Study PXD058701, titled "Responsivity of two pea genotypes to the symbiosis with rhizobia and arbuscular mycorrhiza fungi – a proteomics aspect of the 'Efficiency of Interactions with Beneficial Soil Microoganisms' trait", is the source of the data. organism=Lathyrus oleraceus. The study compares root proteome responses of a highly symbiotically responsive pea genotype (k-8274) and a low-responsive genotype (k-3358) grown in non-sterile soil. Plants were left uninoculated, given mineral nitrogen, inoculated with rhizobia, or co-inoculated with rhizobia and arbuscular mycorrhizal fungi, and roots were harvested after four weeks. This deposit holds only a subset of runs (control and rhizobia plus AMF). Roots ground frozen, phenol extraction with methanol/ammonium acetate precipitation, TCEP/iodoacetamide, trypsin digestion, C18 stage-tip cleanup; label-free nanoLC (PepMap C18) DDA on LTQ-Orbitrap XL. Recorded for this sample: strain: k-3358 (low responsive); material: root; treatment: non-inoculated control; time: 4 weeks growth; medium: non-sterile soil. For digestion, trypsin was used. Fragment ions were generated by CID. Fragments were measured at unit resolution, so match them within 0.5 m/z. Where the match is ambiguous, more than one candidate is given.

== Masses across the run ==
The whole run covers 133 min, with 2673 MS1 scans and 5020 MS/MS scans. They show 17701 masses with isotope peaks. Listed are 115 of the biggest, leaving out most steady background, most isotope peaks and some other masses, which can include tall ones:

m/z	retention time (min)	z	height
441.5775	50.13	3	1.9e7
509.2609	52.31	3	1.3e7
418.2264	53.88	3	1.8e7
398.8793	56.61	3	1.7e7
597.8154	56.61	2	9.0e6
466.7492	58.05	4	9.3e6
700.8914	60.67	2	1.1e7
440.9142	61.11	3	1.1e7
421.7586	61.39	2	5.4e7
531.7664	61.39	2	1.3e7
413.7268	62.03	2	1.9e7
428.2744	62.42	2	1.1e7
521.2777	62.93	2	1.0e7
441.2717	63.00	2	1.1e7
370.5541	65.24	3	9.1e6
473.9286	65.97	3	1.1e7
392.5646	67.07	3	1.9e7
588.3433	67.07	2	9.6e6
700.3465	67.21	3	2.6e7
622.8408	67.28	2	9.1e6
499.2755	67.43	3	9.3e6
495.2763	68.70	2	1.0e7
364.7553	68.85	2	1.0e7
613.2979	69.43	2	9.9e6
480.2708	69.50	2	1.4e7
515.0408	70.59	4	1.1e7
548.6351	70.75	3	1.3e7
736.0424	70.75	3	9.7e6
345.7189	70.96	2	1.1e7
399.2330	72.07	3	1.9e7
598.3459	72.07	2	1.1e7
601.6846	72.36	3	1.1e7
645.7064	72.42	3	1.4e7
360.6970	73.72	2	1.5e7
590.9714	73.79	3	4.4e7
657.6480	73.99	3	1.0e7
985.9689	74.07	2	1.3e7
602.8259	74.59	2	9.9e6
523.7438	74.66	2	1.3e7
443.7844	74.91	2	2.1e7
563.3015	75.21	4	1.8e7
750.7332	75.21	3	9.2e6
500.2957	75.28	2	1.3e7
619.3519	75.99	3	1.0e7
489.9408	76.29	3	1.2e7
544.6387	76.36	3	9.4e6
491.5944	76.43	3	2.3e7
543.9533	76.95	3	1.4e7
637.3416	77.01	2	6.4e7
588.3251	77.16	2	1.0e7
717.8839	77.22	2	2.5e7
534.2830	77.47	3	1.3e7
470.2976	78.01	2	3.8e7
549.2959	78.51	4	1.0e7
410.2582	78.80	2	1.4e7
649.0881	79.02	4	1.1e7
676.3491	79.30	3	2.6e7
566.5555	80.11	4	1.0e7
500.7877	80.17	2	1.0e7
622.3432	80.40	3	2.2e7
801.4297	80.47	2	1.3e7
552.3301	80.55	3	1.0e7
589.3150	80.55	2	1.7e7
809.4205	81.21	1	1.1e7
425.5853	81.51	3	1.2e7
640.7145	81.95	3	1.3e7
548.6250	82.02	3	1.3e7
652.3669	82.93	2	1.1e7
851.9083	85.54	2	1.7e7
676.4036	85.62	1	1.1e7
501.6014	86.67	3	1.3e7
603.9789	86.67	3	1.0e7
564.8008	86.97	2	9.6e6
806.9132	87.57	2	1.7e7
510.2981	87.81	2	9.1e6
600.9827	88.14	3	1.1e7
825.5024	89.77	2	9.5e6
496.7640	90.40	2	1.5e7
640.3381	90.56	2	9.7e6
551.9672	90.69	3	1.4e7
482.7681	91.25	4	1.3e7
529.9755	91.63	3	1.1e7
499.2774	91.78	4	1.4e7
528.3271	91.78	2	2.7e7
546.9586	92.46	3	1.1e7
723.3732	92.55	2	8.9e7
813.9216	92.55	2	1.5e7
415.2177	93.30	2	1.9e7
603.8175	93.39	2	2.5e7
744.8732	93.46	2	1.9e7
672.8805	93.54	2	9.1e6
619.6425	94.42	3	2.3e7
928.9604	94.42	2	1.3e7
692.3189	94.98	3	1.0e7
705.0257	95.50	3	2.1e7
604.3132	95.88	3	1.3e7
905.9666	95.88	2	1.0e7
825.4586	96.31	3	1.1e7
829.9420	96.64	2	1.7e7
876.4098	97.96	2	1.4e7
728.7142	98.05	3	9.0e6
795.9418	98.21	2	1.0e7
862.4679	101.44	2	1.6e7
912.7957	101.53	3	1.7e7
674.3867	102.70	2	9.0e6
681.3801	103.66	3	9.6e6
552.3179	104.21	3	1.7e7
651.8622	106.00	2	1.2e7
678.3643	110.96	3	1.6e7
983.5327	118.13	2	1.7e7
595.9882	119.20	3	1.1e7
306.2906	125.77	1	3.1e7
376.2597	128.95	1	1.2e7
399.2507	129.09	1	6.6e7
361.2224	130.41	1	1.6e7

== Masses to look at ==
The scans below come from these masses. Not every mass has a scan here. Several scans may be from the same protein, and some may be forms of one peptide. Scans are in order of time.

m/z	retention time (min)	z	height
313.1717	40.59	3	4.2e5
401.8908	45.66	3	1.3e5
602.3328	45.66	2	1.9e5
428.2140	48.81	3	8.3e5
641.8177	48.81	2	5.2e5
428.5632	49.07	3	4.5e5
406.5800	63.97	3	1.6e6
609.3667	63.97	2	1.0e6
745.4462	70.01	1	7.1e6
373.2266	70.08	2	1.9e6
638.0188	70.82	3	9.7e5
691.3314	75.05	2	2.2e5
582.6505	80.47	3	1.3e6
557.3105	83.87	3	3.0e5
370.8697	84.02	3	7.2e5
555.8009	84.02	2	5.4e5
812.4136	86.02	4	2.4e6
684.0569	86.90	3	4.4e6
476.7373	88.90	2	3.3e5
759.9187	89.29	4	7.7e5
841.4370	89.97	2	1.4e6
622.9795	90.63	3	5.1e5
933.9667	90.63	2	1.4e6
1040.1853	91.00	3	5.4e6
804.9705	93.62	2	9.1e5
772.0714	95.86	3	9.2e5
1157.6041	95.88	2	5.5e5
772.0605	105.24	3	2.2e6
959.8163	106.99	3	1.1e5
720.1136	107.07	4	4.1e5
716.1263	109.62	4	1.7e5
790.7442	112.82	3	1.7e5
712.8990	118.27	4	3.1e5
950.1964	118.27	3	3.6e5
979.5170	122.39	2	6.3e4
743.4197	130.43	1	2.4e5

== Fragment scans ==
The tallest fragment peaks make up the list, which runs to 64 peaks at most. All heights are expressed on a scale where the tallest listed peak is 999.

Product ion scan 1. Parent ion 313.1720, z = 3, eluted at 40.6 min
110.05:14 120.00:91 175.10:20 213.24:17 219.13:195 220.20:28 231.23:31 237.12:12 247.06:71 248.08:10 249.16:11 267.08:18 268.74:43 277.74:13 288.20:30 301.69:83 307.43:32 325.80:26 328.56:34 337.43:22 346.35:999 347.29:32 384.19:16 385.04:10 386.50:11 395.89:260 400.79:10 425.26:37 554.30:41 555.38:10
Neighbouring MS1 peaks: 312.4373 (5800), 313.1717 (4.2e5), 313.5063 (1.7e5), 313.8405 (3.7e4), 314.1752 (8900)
Assignment: FVHEHIR
Estimated confidence: very high
Next best: n/a
Peaks accounted for:
288.20  y2
425.26  y3
554.30  y4
346.35  y5++
395.89  y6++
247.06  b2
325.80  b5++
268.74  y4-H2O++
219.13  a2
120.00  immonium F
555.38  y4 M+1

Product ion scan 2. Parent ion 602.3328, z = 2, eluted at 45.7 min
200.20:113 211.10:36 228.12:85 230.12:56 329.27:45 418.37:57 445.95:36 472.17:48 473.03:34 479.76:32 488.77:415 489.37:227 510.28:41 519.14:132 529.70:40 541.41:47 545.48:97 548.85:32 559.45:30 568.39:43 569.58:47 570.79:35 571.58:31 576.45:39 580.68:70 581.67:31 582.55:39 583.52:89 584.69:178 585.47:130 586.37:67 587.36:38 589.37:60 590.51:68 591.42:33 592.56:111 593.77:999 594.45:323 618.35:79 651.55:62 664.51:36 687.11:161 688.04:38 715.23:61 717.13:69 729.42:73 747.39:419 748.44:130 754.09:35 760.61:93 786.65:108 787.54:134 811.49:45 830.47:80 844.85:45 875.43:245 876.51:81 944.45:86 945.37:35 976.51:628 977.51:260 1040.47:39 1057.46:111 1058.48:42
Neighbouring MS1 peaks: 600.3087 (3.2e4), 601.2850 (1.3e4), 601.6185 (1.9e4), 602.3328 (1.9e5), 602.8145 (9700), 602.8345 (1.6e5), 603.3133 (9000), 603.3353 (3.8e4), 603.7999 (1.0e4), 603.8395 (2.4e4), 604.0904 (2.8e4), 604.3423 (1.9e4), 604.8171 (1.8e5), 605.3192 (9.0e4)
Assignment: NITKEEASAIK
Estimated confidence: very high
Next best: n/a
Peaks accounted for:
418.37  y4
489.37  y5
618.35  y6
747.39  y7
875.43  y8
976.51  y9
488.77  y9++
545.48  y10++
228.12  b2
329.27  b3
715.23  b6
944.45  b9
1057.46  b10
472.17  y5-NH3
729.42  y7-H2O
211.10  b2-NH3
568.39  b5-H2O
1040.47  b10-NH3
200.20  a2
593.77  parent-H2O++
748.44  y7 M+1
876.51  y8 M+1
945.37  b9 M+1
977.51  y9 M+1
1058.48  b10 M+1

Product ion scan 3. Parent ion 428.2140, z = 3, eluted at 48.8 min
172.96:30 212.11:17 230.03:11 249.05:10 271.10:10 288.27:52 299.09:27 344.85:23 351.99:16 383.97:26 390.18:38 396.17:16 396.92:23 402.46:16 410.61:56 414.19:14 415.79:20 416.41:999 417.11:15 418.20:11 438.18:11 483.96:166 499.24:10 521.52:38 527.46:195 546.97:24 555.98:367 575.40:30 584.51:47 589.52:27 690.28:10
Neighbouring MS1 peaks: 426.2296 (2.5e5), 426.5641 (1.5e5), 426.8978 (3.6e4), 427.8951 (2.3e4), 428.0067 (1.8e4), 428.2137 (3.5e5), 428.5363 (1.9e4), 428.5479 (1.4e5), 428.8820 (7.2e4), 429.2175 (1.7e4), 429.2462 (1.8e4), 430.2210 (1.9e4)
Assignment: DGGSDYLGKGVSK
Estimated confidence: very high
Next best: n/a
Peaks accounted for:
390.18  y4
575.40  y6
288.27  y6++
344.85  y7++
483.96  y9++
527.46  y10++
555.98  y11++
584.51  y12++
172.96  b2
299.09  b4-H2O

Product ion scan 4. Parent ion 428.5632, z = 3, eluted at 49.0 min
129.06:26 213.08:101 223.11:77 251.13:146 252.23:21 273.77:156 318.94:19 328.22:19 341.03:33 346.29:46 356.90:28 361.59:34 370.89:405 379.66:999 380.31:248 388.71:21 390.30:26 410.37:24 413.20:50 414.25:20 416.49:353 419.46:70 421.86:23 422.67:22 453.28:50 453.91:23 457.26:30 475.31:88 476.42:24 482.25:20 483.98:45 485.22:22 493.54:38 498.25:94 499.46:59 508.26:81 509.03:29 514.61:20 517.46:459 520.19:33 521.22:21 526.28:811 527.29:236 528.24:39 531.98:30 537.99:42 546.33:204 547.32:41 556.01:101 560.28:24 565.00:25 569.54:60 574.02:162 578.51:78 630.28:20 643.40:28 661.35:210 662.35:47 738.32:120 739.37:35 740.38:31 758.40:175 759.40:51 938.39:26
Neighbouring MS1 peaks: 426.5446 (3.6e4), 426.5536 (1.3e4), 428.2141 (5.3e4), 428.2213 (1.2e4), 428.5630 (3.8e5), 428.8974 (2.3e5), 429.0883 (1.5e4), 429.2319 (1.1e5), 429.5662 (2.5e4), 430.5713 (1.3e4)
Assignment: HIGAFPDAEKAK
Estimated confidence: very high
Next best: n/a
Peaks accounted for:
346.29  y3
475.31  y4
546.33  y5
273.77  y5++
661.35  y6
758.40  y7
379.66  y7++
453.28  y8++
517.46  y10++
574.02  y11++
251.13  b2
526.28  b5
738.32  b7
938.39  b9
129.06  y1-H2O
328.22  y3-H2O
457.26  y4-H2O
370.89  y7-H2O++
223.11  a2
498.25  a5
508.26  b5-H2O or y10-H2O++
476.42  y4 M+1
527.29  b5 M+1
547.32  y5 M+1
662.35  y6 M+1
739.37  b7 M+1
759.40  y7 M+1

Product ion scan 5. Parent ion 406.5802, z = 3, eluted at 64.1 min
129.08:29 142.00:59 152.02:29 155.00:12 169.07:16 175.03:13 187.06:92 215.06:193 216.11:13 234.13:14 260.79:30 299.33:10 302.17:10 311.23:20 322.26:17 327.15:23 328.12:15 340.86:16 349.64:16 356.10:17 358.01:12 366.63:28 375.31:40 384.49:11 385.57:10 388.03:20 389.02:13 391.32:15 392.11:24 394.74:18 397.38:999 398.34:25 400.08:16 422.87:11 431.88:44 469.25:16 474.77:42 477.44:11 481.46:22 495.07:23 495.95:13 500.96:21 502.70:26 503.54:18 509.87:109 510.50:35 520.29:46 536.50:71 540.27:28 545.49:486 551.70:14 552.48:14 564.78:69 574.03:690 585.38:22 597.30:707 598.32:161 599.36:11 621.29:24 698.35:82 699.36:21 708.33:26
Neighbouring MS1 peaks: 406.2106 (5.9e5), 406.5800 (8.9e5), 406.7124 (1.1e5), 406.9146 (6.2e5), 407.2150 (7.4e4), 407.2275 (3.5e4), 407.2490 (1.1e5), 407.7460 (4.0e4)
Assignment: AGAGVLKTPLYK
Estimated confidence: very high
Next best: n/a
Peaks accounted for:
520.29  y4
260.79  y4++
621.29  y5
375.31  y6++
431.88  y7++
481.46  y8++
509.87  y9++
545.49  y10++
574.03  y11++
597.30  b7
698.35  b8
598.32  b7 M+1
699.36  b8 M+1

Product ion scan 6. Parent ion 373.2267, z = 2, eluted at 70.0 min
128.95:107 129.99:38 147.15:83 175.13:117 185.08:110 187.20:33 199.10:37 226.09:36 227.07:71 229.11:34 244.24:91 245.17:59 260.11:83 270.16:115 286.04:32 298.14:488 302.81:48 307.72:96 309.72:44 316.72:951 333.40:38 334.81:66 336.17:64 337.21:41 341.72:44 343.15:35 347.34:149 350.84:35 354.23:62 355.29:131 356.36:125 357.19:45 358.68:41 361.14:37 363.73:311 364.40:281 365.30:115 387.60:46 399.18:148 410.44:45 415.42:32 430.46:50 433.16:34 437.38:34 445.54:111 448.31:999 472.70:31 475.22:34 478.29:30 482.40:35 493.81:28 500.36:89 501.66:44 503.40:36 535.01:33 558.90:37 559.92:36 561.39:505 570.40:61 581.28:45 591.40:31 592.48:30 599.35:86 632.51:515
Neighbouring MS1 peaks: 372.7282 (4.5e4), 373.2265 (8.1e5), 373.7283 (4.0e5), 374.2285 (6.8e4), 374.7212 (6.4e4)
Assignment: (+42.01)-AAITSIK
Estimated confidence: very high
Next best: n/a
Peaks accounted for:
147.15  y1
260.11  y2
347.34  y3
448.31  y4
561.39  y5
632.51  y6
316.72  y6++
185.08  b2
298.14  b3
399.18  b4
599.35  b6
307.72  y6-H2O++
581.28  b6-H2O
270.16  a3
363.73  parent-H2O++

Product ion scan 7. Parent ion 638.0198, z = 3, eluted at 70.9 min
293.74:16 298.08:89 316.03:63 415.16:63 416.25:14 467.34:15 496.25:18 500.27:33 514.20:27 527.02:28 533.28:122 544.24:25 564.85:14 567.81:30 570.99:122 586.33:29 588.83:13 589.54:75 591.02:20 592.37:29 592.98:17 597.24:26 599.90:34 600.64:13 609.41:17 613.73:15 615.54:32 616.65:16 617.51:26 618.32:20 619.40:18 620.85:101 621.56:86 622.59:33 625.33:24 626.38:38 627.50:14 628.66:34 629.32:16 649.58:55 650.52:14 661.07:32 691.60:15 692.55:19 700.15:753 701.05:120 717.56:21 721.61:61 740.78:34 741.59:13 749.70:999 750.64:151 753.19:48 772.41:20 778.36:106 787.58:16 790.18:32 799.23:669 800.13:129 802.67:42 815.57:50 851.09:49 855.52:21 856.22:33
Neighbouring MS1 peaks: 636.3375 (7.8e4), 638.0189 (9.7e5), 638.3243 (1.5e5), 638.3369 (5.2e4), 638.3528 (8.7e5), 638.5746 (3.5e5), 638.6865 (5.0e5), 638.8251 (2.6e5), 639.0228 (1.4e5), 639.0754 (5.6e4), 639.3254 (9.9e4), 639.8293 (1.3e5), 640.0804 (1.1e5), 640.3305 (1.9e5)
Assignment: DSIVVTGGPSWKVPTGRR
Estimated confidence: very high
Next best: n/a
Peaks accounted for:
586.33  y5
592.37  y10++
620.85  y11++
649.58  y12++
700.15  y13++
749.70  y14++
799.23  y15++
533.28  y15+++
855.52  y16++
570.99  y16+++
316.03  b3
415.16  b4
514.20  b5
298.08  b3-H2O
416.25  b4 M+1

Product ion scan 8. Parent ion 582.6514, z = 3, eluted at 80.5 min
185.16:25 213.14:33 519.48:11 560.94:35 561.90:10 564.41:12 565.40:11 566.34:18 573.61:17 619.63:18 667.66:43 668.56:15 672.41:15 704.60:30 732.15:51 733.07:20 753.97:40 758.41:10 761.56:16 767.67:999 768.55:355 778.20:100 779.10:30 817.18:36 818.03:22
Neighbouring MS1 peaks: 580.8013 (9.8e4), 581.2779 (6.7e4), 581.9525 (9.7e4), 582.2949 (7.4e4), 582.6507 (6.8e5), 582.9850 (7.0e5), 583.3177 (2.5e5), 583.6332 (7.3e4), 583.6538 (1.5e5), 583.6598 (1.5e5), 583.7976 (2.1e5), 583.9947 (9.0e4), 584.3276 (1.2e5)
Assignment: unidentified

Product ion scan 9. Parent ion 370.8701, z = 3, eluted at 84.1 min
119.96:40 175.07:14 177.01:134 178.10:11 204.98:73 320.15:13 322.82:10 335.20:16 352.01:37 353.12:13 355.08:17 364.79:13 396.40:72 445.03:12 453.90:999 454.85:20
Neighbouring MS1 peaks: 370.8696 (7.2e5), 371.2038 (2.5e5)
Assignment: GFDFIDRIK
Estimated confidence: high
Next best: n/a
Peaks accounted for:
396.40  y6++
453.90  y7++
352.01  y8+++
204.98  b2
177.01  a2
119.96  immonium F

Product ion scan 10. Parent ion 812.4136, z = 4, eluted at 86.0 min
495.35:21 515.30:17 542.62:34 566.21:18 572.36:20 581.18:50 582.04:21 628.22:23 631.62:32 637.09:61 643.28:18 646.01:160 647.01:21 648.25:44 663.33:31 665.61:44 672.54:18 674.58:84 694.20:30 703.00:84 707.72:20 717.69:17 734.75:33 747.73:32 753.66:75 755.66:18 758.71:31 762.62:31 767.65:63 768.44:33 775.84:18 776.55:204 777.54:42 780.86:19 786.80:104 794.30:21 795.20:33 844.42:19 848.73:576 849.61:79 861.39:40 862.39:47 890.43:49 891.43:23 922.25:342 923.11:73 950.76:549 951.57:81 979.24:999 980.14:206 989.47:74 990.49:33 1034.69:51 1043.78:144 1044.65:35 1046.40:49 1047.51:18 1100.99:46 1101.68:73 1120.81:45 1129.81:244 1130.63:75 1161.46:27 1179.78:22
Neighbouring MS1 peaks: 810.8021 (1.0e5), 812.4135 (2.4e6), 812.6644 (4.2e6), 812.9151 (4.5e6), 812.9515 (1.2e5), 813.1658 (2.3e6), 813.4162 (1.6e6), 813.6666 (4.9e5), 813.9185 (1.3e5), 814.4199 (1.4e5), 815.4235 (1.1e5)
Assignment: KYGQDAINVGDEGGFAPNIQENKEGLELLK
Estimated confidence: high
Next best: n/a
Peaks accounted for:
848.73  y15++
922.25  y16++
950.76  y17++
979.24  y18++
1129.81  y21++
786.80  y22+++
663.33  b6
890.43  b8
989.47  b9
1046.40  b10
1161.46  b11
646.01  b12++
674.58  b13++
703.00  b14++
776.55  b15++ or b7
1043.78  y19++ or y9
891.43  b8 M+1
990.49  b9 M+1
1047.51  b10 M+1

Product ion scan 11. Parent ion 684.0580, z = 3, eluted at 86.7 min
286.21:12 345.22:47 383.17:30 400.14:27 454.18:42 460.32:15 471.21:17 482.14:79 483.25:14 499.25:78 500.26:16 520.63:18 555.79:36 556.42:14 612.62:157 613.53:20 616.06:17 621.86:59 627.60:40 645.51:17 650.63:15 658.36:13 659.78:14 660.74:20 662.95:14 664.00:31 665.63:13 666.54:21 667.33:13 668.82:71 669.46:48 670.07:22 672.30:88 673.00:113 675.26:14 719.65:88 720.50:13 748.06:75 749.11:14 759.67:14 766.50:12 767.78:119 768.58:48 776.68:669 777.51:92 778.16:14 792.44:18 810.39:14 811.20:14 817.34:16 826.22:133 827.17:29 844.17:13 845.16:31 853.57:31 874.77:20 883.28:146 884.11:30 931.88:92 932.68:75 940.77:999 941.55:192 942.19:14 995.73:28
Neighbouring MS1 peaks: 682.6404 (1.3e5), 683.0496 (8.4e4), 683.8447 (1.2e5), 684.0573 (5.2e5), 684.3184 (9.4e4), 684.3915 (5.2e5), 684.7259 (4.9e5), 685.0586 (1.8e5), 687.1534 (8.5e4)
Assignment: AVDNVNTIIAPALIGKDPTK
Estimated confidence: very high
Next best: n/a
Peaks accounted for:
345.22  y3
555.79  y11++
612.62  y12++
668.82  y13++
719.65  y14++
776.68  y15++
826.22  y16++
883.28  y17++
940.77  y18++
400.14  b4
499.25  b5
383.17  b4-NH3
482.14  b5-NH3
767.78  y15-H2O++ or y15-NH3++
931.88  y18-H2O++ or y18-NH3++
483.25  b5-NH3 M+1
500.26  b5 M+1

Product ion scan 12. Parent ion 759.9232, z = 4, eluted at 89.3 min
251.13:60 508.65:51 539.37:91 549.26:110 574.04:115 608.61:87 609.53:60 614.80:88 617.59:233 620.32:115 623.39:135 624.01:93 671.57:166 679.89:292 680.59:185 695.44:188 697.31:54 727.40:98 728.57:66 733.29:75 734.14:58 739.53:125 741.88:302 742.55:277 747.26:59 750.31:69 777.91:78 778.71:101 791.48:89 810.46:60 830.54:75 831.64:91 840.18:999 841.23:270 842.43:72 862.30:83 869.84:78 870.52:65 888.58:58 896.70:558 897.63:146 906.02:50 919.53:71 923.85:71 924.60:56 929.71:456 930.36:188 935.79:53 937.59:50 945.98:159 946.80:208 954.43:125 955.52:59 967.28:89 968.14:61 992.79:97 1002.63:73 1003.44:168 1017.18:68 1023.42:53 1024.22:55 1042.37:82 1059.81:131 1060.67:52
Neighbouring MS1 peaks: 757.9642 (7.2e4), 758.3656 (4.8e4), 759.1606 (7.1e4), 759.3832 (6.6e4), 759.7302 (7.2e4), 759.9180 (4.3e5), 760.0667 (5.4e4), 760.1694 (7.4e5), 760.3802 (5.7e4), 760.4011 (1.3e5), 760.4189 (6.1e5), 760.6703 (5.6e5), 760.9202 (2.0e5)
Assignment: HIANIAGNKNLVLPVPAFNVINGGSHAGNK
Estimated confidence: high
Next best: n/a
Peaks accounted for:
727.40  y8
954.43  y10
741.88  y15++
840.18  y17++
896.70  y18++
945.98  y19++
1002.63  y20++
1059.81  y21++
929.71  y28+++
967.28  y29+++
251.13  b2
549.26  b5
620.32  b6
919.53  b9
574.04  b11++
623.39  b12++
679.89  b13++
777.91  b15++
992.79  b19++
1042.37  b20++
791.48  y16++ or b8
955.52  y10 M+1

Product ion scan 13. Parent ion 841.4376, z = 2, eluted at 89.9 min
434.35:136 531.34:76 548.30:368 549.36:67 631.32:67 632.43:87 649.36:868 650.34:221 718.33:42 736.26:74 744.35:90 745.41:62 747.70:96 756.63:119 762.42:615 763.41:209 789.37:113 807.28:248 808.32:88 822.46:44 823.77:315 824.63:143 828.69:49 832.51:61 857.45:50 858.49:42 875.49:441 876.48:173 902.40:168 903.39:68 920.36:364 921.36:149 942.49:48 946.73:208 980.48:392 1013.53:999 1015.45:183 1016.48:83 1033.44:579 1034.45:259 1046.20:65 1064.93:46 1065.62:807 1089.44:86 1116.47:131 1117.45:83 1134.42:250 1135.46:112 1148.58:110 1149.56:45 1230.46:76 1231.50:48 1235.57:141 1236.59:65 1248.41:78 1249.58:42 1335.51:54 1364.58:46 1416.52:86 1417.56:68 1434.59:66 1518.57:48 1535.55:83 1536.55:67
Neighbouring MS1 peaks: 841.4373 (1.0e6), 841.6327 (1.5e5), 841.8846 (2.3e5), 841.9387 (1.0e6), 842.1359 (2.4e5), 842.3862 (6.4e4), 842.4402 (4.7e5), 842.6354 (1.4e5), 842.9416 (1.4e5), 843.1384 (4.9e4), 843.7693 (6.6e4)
Assignment: GLFESDSALLTNSVTK
Estimated confidence: very high
Next best: n/a
Peaks accounted for:
434.35  y4
548.30  y5
649.36  y6
762.42  y7
875.49  y8
1148.58  y11
1235.57  y12
1364.58  y13
756.63  y14++
736.26  b7
807.28  b8
920.36  b9
1134.42  b11
1335.51  b13
1434.59  b14
531.34  y5-NH3
744.35  y7-H2O
857.45  y8-H2O
718.33  b7-H2O
789.37  b8-H2O
902.40  b9-H2O
1015.45  b10-H2O
1116.47  b11-H2O
1230.46  b12-H2O
1033.44  b10 or y10
832.51  parent-H2O++
549.36  y5 M+1
650.34  y6 M+1
763.41  y7 M+1
808.32  b8 M+1
876.48  y8 M+1
921.36  b9 M+1
1016.48  b10-H2O M+1
1117.45  b11-H2O M+1
1135.46  b11 M+1
1149.56  y11 M+1
1236.59  y12 M+1

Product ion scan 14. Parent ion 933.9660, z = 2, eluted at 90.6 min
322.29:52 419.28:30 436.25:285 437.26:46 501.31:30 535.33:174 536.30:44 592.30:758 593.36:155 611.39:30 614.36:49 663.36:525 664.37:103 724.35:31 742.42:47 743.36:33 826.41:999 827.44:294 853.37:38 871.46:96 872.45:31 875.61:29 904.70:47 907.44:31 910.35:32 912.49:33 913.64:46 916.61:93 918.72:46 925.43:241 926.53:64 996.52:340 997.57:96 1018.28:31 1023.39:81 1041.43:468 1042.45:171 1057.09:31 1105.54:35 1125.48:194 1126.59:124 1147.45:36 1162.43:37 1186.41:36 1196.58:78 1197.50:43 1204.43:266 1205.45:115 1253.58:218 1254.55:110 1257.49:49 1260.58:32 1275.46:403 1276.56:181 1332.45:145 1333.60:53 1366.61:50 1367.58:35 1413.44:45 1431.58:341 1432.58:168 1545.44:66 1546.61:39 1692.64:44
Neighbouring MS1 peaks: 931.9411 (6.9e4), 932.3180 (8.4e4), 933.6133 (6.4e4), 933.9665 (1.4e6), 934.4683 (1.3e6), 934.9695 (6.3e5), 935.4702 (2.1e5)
Assignment: IEEELGAEAVYAGVNFR
Estimated confidence: very high
Next best: n/a
Peaks accounted for:
322.29  y2
436.25  y3
535.33  y4
592.30  y5
663.36  y6
826.41  y7
925.43  y8
996.52  y9
1125.48  y10
1196.58  y11
1253.58  y12
1366.61  y13
501.31  b4
614.36  b5
742.42  b7
871.46  b8
1041.43  b10
1204.43  b11
1275.46  b12
1332.45  b13
1431.58  b14
1692.64  b16
419.28  y3-NH3
907.44  y8-H2O
724.35  b7-H2O
853.37  b8-H2O
1023.39  b10-H2O
1257.49  b12-H2O
437.26  y3 M+1
536.30  y4 M+1
593.36  y5 M+1
664.37  y6 M+1
827.44  y7 M+1
872.45  b8 M+1
926.53  y8 M+1
997.57  y9 M+1
1042.45  b10 M+1
1126.59  y10 M+1
1197.50  y11 M+1
1205.45  b11 M+1
1254.55  y12 M+1
1276.56  b12 M+1
1333.60  b13 M+1
1367.58  y13 M+1
1432.58  b14 M+1

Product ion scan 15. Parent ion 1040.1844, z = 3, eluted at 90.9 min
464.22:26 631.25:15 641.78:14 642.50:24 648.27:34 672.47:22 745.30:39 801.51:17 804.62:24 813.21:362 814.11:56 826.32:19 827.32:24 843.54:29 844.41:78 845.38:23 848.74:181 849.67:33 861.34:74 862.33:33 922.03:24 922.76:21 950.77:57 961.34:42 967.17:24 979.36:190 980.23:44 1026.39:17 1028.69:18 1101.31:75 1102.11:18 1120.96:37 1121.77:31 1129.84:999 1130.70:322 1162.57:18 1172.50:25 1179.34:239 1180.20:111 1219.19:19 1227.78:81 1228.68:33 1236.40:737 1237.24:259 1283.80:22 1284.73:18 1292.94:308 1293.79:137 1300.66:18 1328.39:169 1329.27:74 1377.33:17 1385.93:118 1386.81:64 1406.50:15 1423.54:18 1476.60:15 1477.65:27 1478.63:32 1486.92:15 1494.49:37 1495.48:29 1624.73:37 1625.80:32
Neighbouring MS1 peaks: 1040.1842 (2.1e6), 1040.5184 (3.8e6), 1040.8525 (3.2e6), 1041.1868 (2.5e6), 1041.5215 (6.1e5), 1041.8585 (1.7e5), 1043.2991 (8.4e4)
Compared with scan 10, this peptide measures about 128.09 Da lighter. Shared peaks include scan 10's y15++, y16++, y17++, y18++ and y21++. Moved by the same mass: that scan's b9 to 861.34 (b8 here).
Assignment: YGQDAINVGDEGGFAPNIQENKEGLELLK
Estimated confidence: very high
Next best: n/a
Peaks accounted for:
672.47  y6
801.51  y7
1172.50  y10
1624.73  y14
813.21  y14++
848.74  y15++
922.03  y16++
950.77  y17++
979.36  y18++
1101.31  y20++
1129.84  y21++
1179.34  y22++
1236.40  y23++
1292.94  y24++
1328.39  y25++
1385.93  y26++
464.22  b4
648.27  b6
861.34  b8
1423.54  b14
1494.49  b15
745.30  b7-NH3
843.54  b8-H2O
862.33  b8 M+1
1495.48  b15 M+1
1625.80  y14 M+1

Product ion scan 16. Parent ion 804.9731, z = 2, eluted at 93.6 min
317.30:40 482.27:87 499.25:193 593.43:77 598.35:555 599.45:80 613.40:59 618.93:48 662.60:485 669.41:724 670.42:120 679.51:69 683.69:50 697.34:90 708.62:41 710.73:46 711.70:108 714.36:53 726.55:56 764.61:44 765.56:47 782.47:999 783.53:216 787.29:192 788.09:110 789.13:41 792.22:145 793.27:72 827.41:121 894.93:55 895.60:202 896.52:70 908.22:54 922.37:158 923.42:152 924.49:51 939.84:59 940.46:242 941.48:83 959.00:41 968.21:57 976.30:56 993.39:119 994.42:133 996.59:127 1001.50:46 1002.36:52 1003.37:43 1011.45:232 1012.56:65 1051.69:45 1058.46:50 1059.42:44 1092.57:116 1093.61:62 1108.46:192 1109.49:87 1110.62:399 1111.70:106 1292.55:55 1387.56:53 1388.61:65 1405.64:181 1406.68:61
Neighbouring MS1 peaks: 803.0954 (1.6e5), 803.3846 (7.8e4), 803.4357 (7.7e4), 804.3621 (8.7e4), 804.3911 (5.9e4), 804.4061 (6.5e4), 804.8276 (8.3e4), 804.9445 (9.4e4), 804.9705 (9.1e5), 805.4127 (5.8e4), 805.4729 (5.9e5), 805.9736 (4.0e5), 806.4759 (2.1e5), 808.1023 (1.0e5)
Assignment: AVDNVNTIIAPALIGK
Estimated confidence: very high
Next best: n/a
Peaks accounted for:
317.30  y3
598.35  y6
669.41  y7
782.47  y8
895.60  y9
996.59  y10
1110.62  y11
662.60  y13++
499.25  b5
714.36  b7
827.41  b8
940.46  b9
1011.45  b10
1108.46  b11
1292.55  b13
1405.64  b14
1092.57  y11-H2O
482.27  b5-NH3
697.34  b7-NH3
922.37  b9-H2O
993.39  b10-H2O
994.42  b10-NH3
599.45  y6 M+1
670.42  y7 M+1
783.53  y8 M+1
896.52  y9 M+1
941.48  b9 M+1
1012.56  b10 M+1
1109.49  b11 M+1
1111.70  y11 M+1
1406.68  b14 M+1

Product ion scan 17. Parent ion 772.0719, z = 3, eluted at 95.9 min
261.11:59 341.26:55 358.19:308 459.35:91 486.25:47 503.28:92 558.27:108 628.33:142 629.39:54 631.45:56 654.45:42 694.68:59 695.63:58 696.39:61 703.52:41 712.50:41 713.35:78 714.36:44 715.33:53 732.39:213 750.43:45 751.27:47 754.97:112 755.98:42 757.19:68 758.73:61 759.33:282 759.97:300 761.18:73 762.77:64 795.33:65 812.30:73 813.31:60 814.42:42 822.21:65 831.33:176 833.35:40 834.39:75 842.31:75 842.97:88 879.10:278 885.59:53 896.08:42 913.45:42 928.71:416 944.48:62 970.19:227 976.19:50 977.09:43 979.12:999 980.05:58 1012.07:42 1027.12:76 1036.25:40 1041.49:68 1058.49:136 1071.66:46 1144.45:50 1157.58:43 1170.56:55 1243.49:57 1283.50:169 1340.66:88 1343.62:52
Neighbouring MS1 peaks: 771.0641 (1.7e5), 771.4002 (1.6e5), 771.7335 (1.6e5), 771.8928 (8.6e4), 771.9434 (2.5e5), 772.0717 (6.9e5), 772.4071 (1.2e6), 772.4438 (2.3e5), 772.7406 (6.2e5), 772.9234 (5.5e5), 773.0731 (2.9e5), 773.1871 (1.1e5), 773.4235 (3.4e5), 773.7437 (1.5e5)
Assignment: MTGEIGTNVQIVGDDLLVTNPK
Estimated confidence: high
Next best: n/a
Peaks accounted for:
358.19  y3
459.35  y4
558.27  y5
1071.66  y10
1170.56  y11
1283.50  y12
1041.49  y20++
1144.45  b11
1243.49  b12
879.10  b17++
928.71  b18++
979.12  b19++
654.45  y6-NH3
970.19  b19-H2O++

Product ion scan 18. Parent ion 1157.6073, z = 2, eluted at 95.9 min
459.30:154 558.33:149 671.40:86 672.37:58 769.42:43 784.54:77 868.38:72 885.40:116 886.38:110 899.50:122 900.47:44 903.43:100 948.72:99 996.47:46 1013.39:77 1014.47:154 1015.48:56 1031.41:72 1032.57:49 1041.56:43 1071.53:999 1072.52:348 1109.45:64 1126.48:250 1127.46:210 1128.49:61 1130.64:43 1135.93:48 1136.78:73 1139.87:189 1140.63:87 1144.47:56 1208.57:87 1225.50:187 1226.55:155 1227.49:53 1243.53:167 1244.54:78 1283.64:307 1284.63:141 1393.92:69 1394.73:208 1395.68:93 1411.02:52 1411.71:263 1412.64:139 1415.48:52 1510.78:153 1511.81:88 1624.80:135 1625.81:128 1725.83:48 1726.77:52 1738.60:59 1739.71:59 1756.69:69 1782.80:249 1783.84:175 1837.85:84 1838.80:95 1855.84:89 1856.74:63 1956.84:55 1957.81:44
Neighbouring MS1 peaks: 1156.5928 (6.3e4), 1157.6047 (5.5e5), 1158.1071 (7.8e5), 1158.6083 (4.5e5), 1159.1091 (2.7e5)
Same neutral mass as scan 17, in a different charge state and at about the same time. The peaks in common include scan 17's b11, b12, y4, y5, y10, y12 and y20++.
Assignment: MTGEIGTNVQIVGDDLLVTNPK
Estimated confidence: very high
Next best: n/a
Peaks accounted for:
459.30  y4
558.33  y5
671.40  y6
784.54  y7
899.50  y8
1014.47  y9
1071.53  y10
1283.64  y12
1411.71  y13
1510.78  y14
1624.80  y15
1725.83  y16
1782.80  y17
948.72  y18++
1041.56  y20++
903.43  b9
1031.41  b10
1144.47  b11
1243.53  b12
1415.48  b14
1756.69  b17
1855.84  b18
1956.84  b19
996.47  y9-H2O
1394.73  y13-NH3
885.40  b9-H2O
1013.39  b10-H2O
1126.48  b11-H2O
1225.50  b12-H2O
1837.85  b18-H2O
900.47  y8 M+1
1015.48  y9 M+1
1032.57  b10 M+1
1072.52  y10 M+1
1244.54  b12 M+1
1284.63  y12 M+1
1395.68  y13-NH3 M+1
1412.64  y13 M+1
1511.81  y14 M+1
1625.81  y15 M+1
1726.77  y16 M+1
1783.84  y17 M+1
1838.80  b18-H2O M+1
1856.74  b18 M+1
1957.81  b19 M+1

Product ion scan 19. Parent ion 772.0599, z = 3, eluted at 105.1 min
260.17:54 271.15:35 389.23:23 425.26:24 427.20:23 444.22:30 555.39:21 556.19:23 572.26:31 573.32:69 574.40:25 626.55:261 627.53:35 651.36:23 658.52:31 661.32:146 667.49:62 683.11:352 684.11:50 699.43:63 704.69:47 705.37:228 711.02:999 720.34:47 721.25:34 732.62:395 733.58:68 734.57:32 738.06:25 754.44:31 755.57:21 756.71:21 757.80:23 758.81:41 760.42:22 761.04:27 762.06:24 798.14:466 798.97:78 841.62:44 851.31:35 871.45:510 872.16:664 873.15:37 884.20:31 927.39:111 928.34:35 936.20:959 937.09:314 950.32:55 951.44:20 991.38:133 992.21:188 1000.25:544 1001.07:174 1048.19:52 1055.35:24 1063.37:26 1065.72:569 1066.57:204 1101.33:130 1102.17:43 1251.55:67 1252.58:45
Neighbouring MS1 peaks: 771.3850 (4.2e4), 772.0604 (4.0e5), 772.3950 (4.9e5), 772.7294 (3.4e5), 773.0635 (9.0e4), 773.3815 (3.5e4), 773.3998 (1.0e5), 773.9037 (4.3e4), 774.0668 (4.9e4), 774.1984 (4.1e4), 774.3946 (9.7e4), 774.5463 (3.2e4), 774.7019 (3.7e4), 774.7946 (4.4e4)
Assignment: LAMQEFMVLPVGASSFKEAMK
Estimated confidence: very high
Next best: n/a
Peaks accounted for:
927.39  y8
1055.35  y10
1251.55  y12
626.55  y12++
683.11  y13++
732.62  y14++
798.14  y15++
871.45  y16++
936.20  y17++
1000.25  y18++
1065.72  y19++
711.02  y19+++
1101.33  y20++
444.22  b4
573.32  b5
720.34  b6
851.31  b7
950.32  b8
1063.37  b9
738.06  b14++
260.17  y2-H2O
427.20  b4-NH3
556.19  b5-NH3
661.32  y18-H2O+++ or y18-NH3+++
991.38  y18-H2O++ or y18-NH3++
574.40  b5 M+1
928.34  y8 M+1
951.44  b8 M+1
1252.58  y12 M+1

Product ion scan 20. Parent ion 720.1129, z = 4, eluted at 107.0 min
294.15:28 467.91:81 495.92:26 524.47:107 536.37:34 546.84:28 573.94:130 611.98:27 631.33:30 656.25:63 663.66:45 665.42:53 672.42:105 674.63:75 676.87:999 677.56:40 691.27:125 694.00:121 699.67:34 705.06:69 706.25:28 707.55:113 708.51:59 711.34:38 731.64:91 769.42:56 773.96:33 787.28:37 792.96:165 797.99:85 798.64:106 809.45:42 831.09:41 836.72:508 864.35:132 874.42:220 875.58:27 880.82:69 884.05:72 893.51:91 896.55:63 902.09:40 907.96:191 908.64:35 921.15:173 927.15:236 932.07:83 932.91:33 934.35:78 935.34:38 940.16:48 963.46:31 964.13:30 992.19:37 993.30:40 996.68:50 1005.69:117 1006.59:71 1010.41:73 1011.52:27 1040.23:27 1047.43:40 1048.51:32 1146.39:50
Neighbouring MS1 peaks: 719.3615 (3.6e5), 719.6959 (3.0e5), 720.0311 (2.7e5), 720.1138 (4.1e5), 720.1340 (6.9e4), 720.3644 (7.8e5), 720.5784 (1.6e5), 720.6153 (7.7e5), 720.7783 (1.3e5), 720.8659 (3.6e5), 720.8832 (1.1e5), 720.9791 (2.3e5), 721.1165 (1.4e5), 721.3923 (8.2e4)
Assignment: VGTLDSLLSLSDDLNKSNAFMEGVSHK
Estimated confidence: very high
Next best: n/a
Peaks accounted for:
656.25  y6
787.28  y7
934.35  y8
467.91  y8++
1005.69  y9
896.55  y16++
940.16  y17++
996.68  y18++
1040.23  y19++
694.00  y19+++
731.64  y20+++
874.42  y24+++
907.96  y25+++
927.15  y26+++
836.72  b16++ or y23+++
935.34  y8 M+1
1006.59  y9 M+1

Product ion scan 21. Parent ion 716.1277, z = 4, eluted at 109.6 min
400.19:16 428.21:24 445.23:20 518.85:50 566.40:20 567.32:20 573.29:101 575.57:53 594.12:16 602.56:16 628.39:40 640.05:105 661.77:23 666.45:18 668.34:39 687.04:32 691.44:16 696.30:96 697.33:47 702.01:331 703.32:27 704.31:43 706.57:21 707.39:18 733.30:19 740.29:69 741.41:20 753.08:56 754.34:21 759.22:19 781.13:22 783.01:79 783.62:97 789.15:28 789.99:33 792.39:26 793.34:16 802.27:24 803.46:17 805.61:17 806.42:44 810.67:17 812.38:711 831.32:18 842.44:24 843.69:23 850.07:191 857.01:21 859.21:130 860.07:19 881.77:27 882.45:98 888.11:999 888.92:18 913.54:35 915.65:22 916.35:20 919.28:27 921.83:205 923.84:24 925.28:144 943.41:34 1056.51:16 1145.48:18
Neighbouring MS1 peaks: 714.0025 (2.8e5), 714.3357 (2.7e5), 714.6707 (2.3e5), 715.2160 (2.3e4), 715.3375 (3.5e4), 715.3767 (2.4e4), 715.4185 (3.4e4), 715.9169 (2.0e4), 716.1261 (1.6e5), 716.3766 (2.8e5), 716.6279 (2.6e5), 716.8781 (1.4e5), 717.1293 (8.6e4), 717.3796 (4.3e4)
Assignment: VTNLSEDTREPDLLELFRPFGAVSR
Estimated confidence: very high
Next best: n/a
Peaks accounted for:
640.05  y11++
696.30  y12++
753.08  y13++
859.21  y15++
702.01  y18+++
812.38  y21+++
888.11  y23+++
921.83  y24+++
428.21  b4
792.39  b14++
857.01  b15++
913.54  b16++
842.44  b8-H2O
783.62  b14-H2O++
573.29  b10++ or y15+++
850.07  y22+++ or y15-H2O++

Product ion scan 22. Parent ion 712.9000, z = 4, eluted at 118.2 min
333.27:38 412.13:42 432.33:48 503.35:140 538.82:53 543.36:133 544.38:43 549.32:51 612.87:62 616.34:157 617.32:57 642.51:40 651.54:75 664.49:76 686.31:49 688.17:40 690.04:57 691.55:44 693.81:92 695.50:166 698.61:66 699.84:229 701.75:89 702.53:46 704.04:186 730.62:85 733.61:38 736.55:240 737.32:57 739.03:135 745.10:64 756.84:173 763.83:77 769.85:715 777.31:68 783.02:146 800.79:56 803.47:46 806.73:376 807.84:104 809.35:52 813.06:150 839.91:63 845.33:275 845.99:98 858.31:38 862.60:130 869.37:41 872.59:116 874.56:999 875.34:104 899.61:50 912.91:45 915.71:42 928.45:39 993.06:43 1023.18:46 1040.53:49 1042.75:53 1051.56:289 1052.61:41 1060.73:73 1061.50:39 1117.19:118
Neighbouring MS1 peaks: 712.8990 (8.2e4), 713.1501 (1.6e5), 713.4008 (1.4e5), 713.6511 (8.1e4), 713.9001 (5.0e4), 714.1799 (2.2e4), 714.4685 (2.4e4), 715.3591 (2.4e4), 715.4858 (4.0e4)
Assignment: DLSNLVKPEDIINSEHLTTLLAVVSK
Estimated confidence: very high
Next best: n/a
Peaks accounted for:
333.27  y3
432.33  y4
503.35  y5
616.34  y6
699.84  y13++
756.84  y14++
813.06  y15++
693.81  y19+++
736.55  y20+++
845.33  y23+++
874.56  y24+++
543.36  b5
642.51  b6
1060.73  b19++
1117.19  b20++
783.02  b21+++
806.73  b22+++
872.59  b24+++
1051.56  b19-H2O++
769.85  b14++ or y21+++
544.38  b5 M+1
617.32  y6 M+1

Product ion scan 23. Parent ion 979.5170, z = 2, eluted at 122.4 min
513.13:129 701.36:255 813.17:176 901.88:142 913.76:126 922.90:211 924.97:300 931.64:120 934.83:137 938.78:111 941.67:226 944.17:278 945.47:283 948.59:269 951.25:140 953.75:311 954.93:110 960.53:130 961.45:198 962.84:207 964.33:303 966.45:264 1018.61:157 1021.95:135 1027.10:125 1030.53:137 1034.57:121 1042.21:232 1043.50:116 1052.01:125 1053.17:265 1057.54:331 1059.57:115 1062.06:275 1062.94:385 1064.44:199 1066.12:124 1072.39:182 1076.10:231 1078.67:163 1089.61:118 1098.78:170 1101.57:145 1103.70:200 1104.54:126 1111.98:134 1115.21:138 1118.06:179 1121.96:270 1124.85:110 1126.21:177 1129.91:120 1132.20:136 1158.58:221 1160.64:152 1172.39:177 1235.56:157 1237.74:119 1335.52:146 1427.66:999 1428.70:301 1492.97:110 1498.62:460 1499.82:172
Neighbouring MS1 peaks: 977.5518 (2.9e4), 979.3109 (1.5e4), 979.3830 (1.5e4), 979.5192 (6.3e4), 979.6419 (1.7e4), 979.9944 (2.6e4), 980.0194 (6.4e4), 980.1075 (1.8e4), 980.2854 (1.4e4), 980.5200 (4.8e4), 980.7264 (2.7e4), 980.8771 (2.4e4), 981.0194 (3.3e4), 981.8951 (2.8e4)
Assignment: MNTIAPNLTAMVGELVGAR
Estimated confidence: high
Next best: n/a
Peaks accounted for:
701.36  y7
931.64  y9
1103.70  y11
1427.66  y14
1498.62  y15
1158.58  b11
513.13  b5-H2O
1104.54  y11 M+1
1428.70  y14 M+1
1499.82  y15 M+1

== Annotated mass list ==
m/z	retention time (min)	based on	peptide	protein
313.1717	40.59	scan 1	FVHEHIR	Peroxidase (A0A9D4X3I2)
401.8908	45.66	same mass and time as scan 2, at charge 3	NITKEEASAIK	60S ribosomal protein L4 (A0A9D4W4E5)
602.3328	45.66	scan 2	NITKEEASAIK	60S ribosomal protein L4 (A0A9D4W4E5)
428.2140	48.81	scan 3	DGGSDYLGKGVSK	phosphopyruvate hydratase (A0A9D4XT24)
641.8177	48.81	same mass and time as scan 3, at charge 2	DGGSDYLGKGVSK	phosphopyruvate hydratase (A0A9D4XT24)
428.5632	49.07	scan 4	HIGAFPDAEKAK	60S ribosomal protein L4 (A0A9D4W4E5)
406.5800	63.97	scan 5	AGAGVLKTPLYK	phosphopyruvate hydratase (A0A9D4XT24)
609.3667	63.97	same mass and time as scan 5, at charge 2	AGAGVLKTPLYK	phosphopyruvate hydratase (A0A9D4XT24)
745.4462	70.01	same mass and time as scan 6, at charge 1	(+42.01)-AAITSIK	phosphopyruvate hydratase (A0A9D4XT24)
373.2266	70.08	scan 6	(+42.01)-AAITSIK	phosphopyruvate hydratase (A0A9D4XT24)
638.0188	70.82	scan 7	DSIVVTGGPSWKVPTGRR	Peroxidase (A0A9D4X3I2)
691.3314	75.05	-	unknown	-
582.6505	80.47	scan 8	unknown	-
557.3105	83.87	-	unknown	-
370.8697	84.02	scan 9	GFDFIDRIK	Peroxidase (A0A9D4X3I2)
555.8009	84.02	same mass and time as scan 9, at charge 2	GFDFIDRIK	Peroxidase (A0A9D4X3I2)
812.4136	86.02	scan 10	KYGQDAINVGDEGGFAPNIQENKEGLELLK	phosphopyruvate hydratase (A0A9D4XT24)
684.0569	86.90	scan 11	AVDNVNTIIAPALIGKDPTK	phosphopyruvate hydratase (A0A9D4XT24)
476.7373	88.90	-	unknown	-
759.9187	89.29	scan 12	HIANIAGNKNLVLPVPAFNVINGGSHAGNK	phosphopyruvate hydratase (A0A9D4XT24)
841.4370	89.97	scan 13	GLFESDSALLTNSVTK	Peroxidase (A0A9D4X3I2)
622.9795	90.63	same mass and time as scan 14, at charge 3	IEEELGAEAVYAGVNFR	phosphopyruvate hydratase (A0A9D4XT24)
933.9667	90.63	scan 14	IEEELGAEAVYAGVNFR	phosphopyruvate hydratase (A0A9D4XT24)
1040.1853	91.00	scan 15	YGQDAINVGDEGGFAPNIQENKEGLELLK	phosphopyruvate hydratase (A0A9D4XT24)
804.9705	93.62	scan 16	AVDNVNTIIAPALIGK	phosphopyruvate hydratase (A0A9D4XT24)
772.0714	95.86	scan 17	MTGEIGTNVQIVGDDLLVTNPK	phosphopyruvate hydratase (A0A9D4XT24)
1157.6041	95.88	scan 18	MTGEIGTNVQIVGDDLLVTNPK	phosphopyruvate hydratase (A0A9D4XT24)
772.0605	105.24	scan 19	LAMQEFMVLPVGASSFKEAMK	phosphopyruvate hydratase (A0A9D4XT24)
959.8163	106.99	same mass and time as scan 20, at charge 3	VGTLDSLLSLSDDLNKSNAFMEGVSHK	V-type proton ATPase subunit C (A0A9D5B3B4)
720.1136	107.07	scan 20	VGTLDSLLSLSDDLNKSNAFMEGVSHK	V-type proton ATPase subunit C (A0A9D5B3B4)
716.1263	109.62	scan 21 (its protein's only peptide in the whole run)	VTNLSEDTREPDLLELFRPFGAVSR	Eukaryotic translation initiation factor 3 subunit G (A0A9D4VF16) (rests on one peptide)
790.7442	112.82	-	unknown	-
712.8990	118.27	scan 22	DLSNLVKPEDIINSEHLTTLLAVVSK	V-type proton ATPase subunit C (A0A9D5B3B4)
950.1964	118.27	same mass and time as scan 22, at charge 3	DLSNLVKPEDIINSEHLTTLLAVVSK	V-type proton ATPase subunit C (A0A9D5B3B4)
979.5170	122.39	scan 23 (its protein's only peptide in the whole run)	MNTIAPNLTAMVGELVGAR	Nucleolar protein 5-1 (A0A9D5B8V1) (rests on one peptide)
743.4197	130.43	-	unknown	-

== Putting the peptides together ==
- Scans 1, 7, 9 and 13: 4 peptides of Peroxidase (KIW84_057374, A0A9D4X3I2). These scans cover residues 45-51, 98-106, 129-146 and 264-279 of its 326 residues.
- Scans 2 and 4: 2 peptides of 60S ribosomal protein L4 (KIW84_061902, A0A9D4W4E5). These scans cover residues 177-188 and 365-375 of its 405 residues.
- Scans 3, 5, 6, 10, 11, 12, 14, 15, 16, 17, 18 and 19: 11 peptides of phosphopyruvate hydratase (KIW84_031434, A0A9D4XT24). These scans cover residues 2-8, 53-85, 126-188, 204-233, 314-335 and 422-438 of its 444 residues.
- Scans 20 and 22: 2 peptides of V-type proton ATPase subunit C (KIW84_033144, A0A9D5B3B4). These scans cover residues 48-74 and 167-192 of its 378 residues.